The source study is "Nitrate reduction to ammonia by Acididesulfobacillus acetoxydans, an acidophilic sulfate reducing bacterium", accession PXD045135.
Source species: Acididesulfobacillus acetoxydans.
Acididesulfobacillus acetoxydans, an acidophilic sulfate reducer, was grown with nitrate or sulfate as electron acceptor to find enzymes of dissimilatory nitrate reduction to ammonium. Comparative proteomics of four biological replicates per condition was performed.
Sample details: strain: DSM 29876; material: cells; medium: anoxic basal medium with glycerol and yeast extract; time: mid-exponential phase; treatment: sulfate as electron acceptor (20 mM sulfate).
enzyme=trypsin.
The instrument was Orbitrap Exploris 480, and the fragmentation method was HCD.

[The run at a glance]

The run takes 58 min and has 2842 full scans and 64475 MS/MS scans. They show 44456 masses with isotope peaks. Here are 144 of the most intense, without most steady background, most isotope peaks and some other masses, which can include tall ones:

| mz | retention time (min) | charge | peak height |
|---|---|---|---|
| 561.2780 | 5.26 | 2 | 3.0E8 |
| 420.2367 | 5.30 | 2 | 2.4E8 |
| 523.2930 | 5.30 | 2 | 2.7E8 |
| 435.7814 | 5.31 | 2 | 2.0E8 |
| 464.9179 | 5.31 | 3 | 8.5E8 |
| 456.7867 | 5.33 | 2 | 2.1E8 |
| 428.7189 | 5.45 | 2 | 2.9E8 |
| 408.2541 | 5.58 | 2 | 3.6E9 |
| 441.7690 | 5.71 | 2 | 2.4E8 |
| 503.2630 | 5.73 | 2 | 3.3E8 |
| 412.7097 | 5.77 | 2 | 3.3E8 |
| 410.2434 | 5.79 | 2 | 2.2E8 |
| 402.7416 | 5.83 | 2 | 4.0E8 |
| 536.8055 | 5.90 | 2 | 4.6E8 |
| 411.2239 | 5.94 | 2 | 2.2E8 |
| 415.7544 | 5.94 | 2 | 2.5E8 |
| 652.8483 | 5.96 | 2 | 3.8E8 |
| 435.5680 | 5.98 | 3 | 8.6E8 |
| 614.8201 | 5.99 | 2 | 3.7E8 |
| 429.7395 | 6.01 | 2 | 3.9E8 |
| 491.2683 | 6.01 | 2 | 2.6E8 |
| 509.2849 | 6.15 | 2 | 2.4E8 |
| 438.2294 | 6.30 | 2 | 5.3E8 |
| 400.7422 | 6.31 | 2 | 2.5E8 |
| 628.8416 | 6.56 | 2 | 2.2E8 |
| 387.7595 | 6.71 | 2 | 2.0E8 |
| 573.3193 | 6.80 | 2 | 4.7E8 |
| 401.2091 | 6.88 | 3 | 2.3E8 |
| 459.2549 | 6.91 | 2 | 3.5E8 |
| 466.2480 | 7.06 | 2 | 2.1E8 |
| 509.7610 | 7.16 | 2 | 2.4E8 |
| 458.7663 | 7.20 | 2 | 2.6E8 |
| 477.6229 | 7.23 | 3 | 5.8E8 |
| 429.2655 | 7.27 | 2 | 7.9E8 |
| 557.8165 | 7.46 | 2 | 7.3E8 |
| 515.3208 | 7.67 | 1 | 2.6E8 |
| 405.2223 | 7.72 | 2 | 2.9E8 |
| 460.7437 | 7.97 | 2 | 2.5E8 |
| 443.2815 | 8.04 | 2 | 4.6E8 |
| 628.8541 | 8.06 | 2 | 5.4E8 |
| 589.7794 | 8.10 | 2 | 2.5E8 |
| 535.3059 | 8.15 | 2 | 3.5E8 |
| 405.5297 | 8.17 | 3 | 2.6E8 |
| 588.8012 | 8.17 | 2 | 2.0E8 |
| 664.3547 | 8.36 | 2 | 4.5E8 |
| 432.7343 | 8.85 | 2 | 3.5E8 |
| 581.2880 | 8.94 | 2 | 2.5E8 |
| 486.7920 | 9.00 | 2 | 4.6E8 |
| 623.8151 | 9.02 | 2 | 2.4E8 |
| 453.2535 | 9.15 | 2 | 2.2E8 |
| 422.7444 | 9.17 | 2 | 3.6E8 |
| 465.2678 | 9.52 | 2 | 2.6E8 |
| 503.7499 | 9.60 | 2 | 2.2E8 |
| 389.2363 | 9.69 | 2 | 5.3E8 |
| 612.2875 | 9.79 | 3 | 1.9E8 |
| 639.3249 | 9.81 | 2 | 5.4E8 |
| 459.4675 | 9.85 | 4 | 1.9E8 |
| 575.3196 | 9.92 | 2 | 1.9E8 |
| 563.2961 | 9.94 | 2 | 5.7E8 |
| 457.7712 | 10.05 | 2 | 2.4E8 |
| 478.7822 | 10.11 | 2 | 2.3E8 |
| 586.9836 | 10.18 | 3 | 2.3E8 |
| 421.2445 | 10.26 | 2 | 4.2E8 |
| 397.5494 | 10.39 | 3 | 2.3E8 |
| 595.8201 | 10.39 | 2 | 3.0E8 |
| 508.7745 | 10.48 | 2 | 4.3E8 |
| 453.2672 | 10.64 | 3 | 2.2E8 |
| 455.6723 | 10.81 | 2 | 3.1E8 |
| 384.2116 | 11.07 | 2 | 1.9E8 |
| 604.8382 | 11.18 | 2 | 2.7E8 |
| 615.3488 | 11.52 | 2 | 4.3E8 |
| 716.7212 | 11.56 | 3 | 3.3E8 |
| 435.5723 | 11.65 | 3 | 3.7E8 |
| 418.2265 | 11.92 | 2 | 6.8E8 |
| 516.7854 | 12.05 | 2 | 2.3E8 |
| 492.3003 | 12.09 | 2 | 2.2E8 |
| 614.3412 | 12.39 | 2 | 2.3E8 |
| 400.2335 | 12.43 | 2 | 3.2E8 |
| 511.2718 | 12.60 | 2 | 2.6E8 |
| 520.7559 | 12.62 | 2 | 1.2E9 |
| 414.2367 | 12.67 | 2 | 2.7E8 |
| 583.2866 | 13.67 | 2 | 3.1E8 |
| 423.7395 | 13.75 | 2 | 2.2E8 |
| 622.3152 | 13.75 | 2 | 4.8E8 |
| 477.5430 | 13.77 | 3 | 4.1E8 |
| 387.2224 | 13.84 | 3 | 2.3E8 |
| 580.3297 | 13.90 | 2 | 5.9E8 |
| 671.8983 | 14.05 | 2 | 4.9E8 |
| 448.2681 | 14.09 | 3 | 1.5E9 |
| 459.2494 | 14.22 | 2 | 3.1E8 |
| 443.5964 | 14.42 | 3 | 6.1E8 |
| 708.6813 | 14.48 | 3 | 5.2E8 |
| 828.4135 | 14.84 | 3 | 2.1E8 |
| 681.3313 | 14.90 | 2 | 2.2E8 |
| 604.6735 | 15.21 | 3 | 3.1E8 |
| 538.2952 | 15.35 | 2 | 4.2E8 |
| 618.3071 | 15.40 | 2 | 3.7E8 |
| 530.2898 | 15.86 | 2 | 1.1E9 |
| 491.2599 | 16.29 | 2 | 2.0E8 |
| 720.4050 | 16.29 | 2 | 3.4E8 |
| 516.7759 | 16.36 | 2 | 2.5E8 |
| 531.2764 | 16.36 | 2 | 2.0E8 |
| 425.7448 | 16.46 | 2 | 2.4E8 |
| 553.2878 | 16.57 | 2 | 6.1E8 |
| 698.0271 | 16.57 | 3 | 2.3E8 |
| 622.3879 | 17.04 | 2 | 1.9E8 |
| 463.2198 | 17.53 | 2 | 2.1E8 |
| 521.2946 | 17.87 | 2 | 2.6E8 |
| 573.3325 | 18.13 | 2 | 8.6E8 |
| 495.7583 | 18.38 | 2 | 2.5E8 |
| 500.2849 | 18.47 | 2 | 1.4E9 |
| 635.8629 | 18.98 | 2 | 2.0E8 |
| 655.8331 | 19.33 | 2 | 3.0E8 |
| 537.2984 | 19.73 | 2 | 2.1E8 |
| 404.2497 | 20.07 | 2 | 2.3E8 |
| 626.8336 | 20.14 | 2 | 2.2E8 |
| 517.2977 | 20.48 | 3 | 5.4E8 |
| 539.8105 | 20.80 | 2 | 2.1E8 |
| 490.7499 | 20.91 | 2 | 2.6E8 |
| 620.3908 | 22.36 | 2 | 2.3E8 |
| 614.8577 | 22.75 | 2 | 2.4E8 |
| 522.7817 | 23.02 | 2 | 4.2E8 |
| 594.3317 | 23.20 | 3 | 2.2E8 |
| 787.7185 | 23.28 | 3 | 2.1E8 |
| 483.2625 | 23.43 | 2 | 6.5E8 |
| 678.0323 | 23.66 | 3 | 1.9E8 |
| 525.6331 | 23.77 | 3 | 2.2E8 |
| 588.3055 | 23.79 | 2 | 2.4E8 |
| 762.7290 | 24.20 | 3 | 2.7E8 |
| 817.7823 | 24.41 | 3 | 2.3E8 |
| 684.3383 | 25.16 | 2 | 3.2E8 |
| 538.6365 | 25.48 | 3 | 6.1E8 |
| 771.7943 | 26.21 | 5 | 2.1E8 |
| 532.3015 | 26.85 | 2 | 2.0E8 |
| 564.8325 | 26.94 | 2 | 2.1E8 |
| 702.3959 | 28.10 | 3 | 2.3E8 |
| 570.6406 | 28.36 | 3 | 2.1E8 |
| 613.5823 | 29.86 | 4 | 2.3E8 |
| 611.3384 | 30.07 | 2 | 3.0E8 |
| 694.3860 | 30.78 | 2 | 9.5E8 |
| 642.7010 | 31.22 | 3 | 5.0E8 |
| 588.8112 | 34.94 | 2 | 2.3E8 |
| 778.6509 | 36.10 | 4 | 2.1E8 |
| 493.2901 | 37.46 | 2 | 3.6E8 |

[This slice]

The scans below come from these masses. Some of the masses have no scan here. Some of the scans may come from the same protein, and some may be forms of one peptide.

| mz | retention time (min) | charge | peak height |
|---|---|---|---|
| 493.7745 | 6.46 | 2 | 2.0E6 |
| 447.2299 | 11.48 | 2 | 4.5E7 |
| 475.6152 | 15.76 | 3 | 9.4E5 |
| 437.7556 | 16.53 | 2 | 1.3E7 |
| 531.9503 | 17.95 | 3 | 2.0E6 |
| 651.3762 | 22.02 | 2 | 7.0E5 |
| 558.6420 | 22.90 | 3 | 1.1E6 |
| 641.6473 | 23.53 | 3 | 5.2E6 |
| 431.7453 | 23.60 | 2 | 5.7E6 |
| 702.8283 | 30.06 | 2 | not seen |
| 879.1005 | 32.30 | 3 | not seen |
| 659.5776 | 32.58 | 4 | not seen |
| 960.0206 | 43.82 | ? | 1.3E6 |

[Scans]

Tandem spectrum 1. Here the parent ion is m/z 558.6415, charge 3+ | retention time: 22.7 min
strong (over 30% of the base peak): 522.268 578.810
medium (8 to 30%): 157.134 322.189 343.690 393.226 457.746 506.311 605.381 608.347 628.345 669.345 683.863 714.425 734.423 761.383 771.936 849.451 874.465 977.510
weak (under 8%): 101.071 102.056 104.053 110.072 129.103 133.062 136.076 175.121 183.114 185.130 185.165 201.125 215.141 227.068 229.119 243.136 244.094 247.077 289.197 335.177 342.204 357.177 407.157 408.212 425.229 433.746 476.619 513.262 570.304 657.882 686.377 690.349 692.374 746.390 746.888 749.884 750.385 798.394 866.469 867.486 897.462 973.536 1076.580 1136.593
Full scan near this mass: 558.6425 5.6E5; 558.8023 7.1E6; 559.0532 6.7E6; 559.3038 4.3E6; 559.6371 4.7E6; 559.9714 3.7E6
Peaks accounted for:
ion	m/z
y10++	608.347
y13++	771.936
y12++	714.425
y11++	657.882
imm E	102.056
imm M	104.053
b2	247.077
y1	175.121
y12+++	476.619
Interpretation: MDLVNSKELLERAR - 0.90
Protein: D-tagatose-1,6-bisphosphate aldolase subunit GatY (DEACI_1561, A0A8S0W2R3)
Probable second peptide in the scan: AIHALVEDQVLEVEPGRNSR/4 at m/z 558.80, with b2 185.130, b3 322.189, b4 393.226, b5 506.311, b6 605.381, y6 686.377, b7 734.423, b8 849.451, b9 977.510, b10 1076.580

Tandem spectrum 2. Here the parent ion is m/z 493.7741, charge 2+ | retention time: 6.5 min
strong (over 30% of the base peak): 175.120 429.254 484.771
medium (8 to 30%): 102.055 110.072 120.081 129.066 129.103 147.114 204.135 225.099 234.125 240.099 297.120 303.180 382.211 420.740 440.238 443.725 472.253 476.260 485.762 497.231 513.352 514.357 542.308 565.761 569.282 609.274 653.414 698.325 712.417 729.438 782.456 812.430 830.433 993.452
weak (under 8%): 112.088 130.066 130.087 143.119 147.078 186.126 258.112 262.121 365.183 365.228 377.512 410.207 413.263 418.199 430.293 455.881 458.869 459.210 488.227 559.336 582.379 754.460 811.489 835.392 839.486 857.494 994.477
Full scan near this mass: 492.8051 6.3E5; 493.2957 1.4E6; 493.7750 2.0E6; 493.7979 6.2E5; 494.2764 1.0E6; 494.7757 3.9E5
Peaks accounted for:
ion	m/z
precursor-H2O++	484.771
y1	175.120
y7++	429.254
y6-NH3	712.417
y4-NH3	542.308
y6	729.438
a1	102.055
b2-H2O	240.099
y7-NH3++	420.740
b7	812.430
b3-H2O	297.120
y4	559.336
y3-NH3	413.263
y3	430.293
y7-H2O	839.486
imm R-NH3	112.088
y7	857.494
y6++	365.228
b4-H2O	410.207
b2	258.112
Interpretation: EQGIEVRR - 0.98
Protein: Threonine synthase (DEACI_0848, A0A8S0XAP4)

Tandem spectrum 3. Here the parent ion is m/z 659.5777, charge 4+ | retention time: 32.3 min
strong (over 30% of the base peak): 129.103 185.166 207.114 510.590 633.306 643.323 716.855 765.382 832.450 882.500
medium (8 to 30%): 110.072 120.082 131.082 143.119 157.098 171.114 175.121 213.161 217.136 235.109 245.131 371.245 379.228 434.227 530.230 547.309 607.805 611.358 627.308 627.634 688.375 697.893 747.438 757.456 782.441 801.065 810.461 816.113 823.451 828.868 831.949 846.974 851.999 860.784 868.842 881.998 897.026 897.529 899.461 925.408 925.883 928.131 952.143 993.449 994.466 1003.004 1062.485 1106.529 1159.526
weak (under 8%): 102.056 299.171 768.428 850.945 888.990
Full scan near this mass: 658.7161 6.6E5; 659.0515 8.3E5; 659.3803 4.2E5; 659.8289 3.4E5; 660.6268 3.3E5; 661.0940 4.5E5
Peaks accounted for:
ion	m/z
y13++	765.382
y12++	716.855
y13+++	510.590
y11++	643.323
a2	207.114
y3	371.245
b10	993.449
imm F	120.082
y18++	1003.004
b11	1106.529
y10++	607.805
imm H	110.072
y22+++	801.065
y1	175.121
b2	235.109
Interpretation: SFTTGHTGFGLPFASWPDRSDVPR - 0.90
Protein: Threonine synthase (DEACI_0848, A0A8S0XAP4)

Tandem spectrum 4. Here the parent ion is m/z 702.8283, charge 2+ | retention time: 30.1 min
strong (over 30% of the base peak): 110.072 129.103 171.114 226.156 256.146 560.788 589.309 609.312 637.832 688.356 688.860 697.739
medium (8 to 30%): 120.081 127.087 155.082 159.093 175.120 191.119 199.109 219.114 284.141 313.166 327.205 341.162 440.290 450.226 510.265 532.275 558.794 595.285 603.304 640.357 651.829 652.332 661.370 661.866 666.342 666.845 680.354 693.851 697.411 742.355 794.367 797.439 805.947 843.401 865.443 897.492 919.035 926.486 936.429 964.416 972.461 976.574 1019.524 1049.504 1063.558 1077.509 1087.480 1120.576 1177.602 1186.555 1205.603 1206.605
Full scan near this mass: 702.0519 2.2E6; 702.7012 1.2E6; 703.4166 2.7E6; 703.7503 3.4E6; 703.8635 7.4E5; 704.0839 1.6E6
Peaks accounted for:
ion	m/z
y9	1087.480
b2	219.114
a2	191.119
imm F	120.081
y1	175.120
y10	1186.555
y8	972.461
y5	595.285
y7	843.401
y6	742.355
Interpretation: AFVDETFTGFDR - 0.90
Protein: 2,3-bisphosphoglycerate-independent phosphoglycerate mutase (gpmI, A0A8S0X310)

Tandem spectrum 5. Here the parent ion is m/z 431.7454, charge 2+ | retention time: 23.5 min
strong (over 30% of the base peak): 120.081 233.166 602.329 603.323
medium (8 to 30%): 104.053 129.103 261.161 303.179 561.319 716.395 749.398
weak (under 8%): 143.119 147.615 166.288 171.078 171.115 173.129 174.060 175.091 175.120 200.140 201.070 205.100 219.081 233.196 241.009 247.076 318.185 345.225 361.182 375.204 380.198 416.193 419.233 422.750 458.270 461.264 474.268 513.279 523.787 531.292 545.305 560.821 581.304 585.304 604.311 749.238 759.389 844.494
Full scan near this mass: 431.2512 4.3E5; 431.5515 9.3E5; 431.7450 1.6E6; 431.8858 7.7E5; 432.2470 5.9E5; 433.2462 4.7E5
Peaks accounted for:
ion	m/z
y6	602.329
a2	233.166
imm F	120.081
y7	749.398
y3	303.179
b2	261.161
GI-CO internal	143.119
y5	545.305
b3	318.185
y6-NH3	585.304
GI internal	171.115
y7++	375.204
FG internal	205.100
Interpretation: LFGIEGRA - 0.95
Protein: D-tagatose-1,6-bisphosphate aldolase subunit GatY (DEACI_1561, A0A8S0W2R3)
Probable second peptide in the scan: MDMAKIEEAVR/3 at m/z 431.55, with y1 175.120, b2 247.076, y3 345.225, y4 474.268, y6 716.395, y7 844.494

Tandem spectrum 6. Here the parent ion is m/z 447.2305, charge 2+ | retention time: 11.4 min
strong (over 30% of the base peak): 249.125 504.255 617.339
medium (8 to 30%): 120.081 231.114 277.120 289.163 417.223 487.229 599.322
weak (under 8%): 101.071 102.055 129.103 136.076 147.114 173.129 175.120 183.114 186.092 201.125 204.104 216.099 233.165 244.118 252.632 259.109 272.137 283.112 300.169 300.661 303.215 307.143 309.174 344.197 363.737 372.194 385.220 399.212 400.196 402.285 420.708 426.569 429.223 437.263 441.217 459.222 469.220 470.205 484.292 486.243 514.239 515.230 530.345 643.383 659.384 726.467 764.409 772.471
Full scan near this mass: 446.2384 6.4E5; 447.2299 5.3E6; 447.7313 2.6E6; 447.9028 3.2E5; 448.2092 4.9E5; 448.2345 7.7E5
Peaks accounted for: none
Interpretation: unidentified

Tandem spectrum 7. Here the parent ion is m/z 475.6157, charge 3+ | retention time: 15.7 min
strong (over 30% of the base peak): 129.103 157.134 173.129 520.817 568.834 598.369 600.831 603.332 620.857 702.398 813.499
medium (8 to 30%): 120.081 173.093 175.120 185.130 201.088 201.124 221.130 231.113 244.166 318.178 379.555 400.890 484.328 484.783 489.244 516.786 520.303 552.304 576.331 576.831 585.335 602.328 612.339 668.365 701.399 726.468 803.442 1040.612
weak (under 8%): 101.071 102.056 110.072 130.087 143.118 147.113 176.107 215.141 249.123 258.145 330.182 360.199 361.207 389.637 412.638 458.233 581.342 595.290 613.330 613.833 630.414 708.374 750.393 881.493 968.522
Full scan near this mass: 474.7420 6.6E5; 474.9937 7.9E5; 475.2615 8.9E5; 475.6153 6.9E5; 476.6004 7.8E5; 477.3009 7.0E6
Peaks accounted for:
ion	m/z
a2	157.134
y12++	620.857
y10++	520.817
y5	598.369
y7	813.499
y4	484.328
b2	185.130
y11++	585.335
y1	175.120
y6	726.468
y11-NH3++	576.831
b7	612.339
y11-H2O++	576.331
GLS internal	258.145
imm E	102.056
y5-NH3	581.342
Interpretation: AIAEGGLSKNPVLR - 0.99
Protein: 2,3-bisphosphoglycerate-independent phosphoglycerate mutase (gpmI, A0A8S0X310)
Probable second peptide in the scan: FTVIEANR/2 at m/z 475.26, with b2 249.123, y3 360.199, y4 489.244, y5 602.328, y6 701.399

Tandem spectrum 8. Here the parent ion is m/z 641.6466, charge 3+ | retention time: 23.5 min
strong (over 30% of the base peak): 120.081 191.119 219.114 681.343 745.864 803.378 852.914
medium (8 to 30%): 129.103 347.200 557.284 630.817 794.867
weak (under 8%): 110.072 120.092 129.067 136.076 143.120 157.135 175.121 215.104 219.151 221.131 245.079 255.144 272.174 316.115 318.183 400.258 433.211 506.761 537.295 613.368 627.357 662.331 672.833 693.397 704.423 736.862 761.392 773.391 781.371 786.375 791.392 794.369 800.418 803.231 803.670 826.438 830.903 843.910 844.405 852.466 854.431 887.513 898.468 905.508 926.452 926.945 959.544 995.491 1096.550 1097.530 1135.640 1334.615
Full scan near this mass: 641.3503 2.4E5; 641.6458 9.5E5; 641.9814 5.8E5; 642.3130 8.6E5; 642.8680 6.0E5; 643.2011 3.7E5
Peaks accounted for:
ion	m/z
y14++	803.378
y15++	852.914
a2	191.119
y13++	745.864
b2	219.114
imm F	120.081
y12++	681.343
y11++	630.817
y6++	347.200
y10++	557.284
y14-NH3++	794.867
y13-H2O++	736.862
y15-NH3++	844.405
y9++	506.761
y14-H2O++	794.369
y2	272.174
y1	175.121
b3	318.183
y15-H2O++	843.910
y6	693.397
VD internal	215.104
imm H	110.072
y9-NH3	995.491
y12-NH3++	672.833
DE internal	245.079
y16++	926.452
y7-NH3	791.392
b4	433.211
y5	537.295
y2-NH3	255.144
GA internal	129.067
Interpretation: AFVDETFTGFDRGAHPR - 0.99
Protein: 2,3-bisphosphoglycerate-independent phosphoglycerate mutase (gpmI, A0A8S0X310)

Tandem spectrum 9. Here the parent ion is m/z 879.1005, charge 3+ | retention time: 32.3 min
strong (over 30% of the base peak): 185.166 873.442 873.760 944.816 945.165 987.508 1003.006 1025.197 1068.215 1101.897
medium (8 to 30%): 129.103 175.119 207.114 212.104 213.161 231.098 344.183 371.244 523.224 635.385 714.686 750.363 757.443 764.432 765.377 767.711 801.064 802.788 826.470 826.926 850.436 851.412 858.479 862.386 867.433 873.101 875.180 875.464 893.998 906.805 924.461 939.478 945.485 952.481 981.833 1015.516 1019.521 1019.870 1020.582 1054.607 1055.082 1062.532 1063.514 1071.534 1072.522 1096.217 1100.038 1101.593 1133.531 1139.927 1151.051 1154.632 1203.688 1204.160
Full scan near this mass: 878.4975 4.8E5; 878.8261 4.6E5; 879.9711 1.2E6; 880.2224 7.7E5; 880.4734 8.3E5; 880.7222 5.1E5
Same neutral mass as scan 3, at another charge and at about the same time. Recurring here: scan 3's y1, y3, y13++, y18++ and y22+++.
Peaks accounted for:
ion	m/z
y18++	1003.006
precursor-H2O+++ M+1	873.442
y17++	952.481
y3	371.244
y22+++	801.064
y15++	850.436
y1	175.119
y13++	765.377
y20++	1100.038
precursor-H2O+++	873.101
y19++	1071.534
y19-H2O++	1062.532
y8-NH3	924.461
a2	207.114
Interpretation: SFTTGHTGFGLPFASWPDRSDVPR - 0.90
Protein: Threonine synthase (DEACI_0848, A0A8S0XAP4)

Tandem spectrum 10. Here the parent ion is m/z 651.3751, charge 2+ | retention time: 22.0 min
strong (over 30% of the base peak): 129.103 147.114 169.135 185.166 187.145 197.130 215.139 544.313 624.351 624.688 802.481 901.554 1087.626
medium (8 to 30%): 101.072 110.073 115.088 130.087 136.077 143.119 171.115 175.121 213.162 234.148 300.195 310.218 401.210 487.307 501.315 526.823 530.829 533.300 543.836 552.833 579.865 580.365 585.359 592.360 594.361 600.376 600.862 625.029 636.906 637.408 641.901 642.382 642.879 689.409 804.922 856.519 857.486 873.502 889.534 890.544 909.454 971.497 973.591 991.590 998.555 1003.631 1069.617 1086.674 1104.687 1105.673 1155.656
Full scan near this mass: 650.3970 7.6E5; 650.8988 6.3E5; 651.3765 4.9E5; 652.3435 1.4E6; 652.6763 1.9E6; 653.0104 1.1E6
Peaks accounted for:
ion	m/z
y10	1087.626
a2	187.145
y1-H2O	129.103
b2-H2O	197.130
y7	802.481
y10++	544.313
y1	147.114
b2	215.139
y8	901.554
y1-NH3	130.087
y6	689.409
b11	1155.656
precursor-NH3++	642.879
precursor-H2O++	642.382
y11++	600.862
b4	401.210
y10-H2O	1069.617
y3-NH3	300.195
Interpretation: TLGEVLSREGIK - 0.90
Protein: 2,3-bisphosphoglycerate-independent phosphoglycerate mutase (gpmI, A0A8S0X310)

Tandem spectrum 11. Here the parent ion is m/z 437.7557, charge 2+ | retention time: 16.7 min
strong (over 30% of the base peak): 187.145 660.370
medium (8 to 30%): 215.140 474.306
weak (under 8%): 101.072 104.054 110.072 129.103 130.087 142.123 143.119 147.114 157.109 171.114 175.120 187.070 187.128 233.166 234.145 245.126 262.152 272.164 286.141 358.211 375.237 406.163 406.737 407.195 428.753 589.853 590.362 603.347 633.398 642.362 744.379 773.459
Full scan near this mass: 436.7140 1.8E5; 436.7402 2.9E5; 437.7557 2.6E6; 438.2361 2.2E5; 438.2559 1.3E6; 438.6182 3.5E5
Relative to scan 10, this peptide measures about 427.24 Da lighter. Recurring here: scan 10's b2. Moved by the same mass: that scan's y7 to 375.237 (y3 here), y8 to 474.306 (y4 here).
Peaks accounted for:
ion	m/z
y6	660.370
a2	187.145
y4	474.306
b2	215.140
y1	175.120
y5	603.347
y7	773.459
y3	375.237
GEV internal	286.141
LG-CO internal	143.119
y6-H2O	642.362
b3	272.164
y3-NH3	358.211
y2	262.152
y2-NH3	245.126
LG internal	171.114
y1-H2O	157.109
precursor-H2O++	428.753
GE internal	187.070
Interpretation: TLGEVLSR - 0.99
Protein: 2,3-bisphosphoglycerate-independent phosphoglycerate mutase (gpmI, A0A8S0X310)

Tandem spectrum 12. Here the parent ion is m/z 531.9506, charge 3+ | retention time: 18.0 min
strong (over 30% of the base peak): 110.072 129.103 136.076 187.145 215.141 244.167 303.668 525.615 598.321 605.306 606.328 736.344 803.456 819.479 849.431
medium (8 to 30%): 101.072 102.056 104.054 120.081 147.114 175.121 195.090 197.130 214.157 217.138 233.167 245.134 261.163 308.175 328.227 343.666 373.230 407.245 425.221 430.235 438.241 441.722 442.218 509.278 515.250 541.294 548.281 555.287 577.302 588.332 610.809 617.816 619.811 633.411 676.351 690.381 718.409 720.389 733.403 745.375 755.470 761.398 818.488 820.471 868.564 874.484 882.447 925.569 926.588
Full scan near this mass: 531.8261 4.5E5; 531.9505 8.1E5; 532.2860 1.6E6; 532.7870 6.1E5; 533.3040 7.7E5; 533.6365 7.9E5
Peaks accounted for:
ion	m/z
y1-H2O	129.103
y6	606.328
y6++	303.668
b12-H2O++	598.321
imm F	120.081
a2	233.167
y1	147.114
y4	438.241
b2	261.163
b8	874.484
y5	509.278
y7	720.389
y12++	617.816
imm E	102.056
y6-H2O	588.332
Interpretation: IFVKDEAANPAGSFK - 0.99
Protein: Threonine synthase (DEACI_0848, A0A8S0XAP4)
Probable second peptide in the scan: HGIVLLGEPK/2 at m/z 531.82, with b2 195.090, y2 244.167, b3 308.175, b4 407.245, y4 430.235, y7 755.470, b8 819.479, y8 868.564

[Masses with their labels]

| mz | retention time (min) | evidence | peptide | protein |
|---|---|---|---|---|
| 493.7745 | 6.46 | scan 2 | EQGIEVRR | Threonine synthase (A0A8S0XAP4) |
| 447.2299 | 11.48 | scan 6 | not assigned | - |
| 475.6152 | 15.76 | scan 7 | AIAEGGLSKNPVLR | gpmI |
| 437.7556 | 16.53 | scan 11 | TLGEVLSR | gpmI |
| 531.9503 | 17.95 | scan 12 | IFVKDEAANPAGSFK | Threonine synthase (A0A8S0XAP4) |
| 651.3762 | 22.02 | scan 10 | TLGEVLSREGIK | gpmI |
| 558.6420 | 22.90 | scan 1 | MDLVNSKELLERAR | D-tagatose-1,6-bisphosphate aldolase subunit GatY (A0A8S0W2R3) |
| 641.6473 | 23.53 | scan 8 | AFVDETFTGFDRGAHPR | gpmI |
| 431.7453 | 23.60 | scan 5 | LFGIEGRA | D-tagatose-1,6-bisphosphate aldolase subunit GatY (A0A8S0W2R3) |
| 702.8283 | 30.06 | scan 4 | AFVDETFTGFDR | gpmI |
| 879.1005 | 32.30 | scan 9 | SFTTGHTGFGLPFASWPDRSDVPR | Threonine synthase (A0A8S0XAP4) |
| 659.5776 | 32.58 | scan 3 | SFTTGHTGFGLPFASWPDRSDVPR | Threonine synthase (A0A8S0XAP4) |
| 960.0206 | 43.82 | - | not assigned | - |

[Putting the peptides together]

- Scans 1 and 5: 2 peptides of D-tagatose-1,6-bisphosphate aldolase subunit GatY (DEACI_1561, A0A8S0W2R3). These scans cover residues 1-14 and 277-284 of its 284 residues.
- Scans 2, 3, 9 and 12: 3 peptides of Threonine synthase (DEACI_0848, A0A8S0XAP4). These scans cover residues 88-102, 281-304 and 386-393 of its 472 residues.
- Scans 4, 7, 8, 10 and 11: 5 peptides of 2,3-bisphosphoglycerate-independent phosphoglycerate mutase (gpmI, A0A8S0X310). These scans cover residues 98-111, 284-300 and 327-338 of its 525 residues.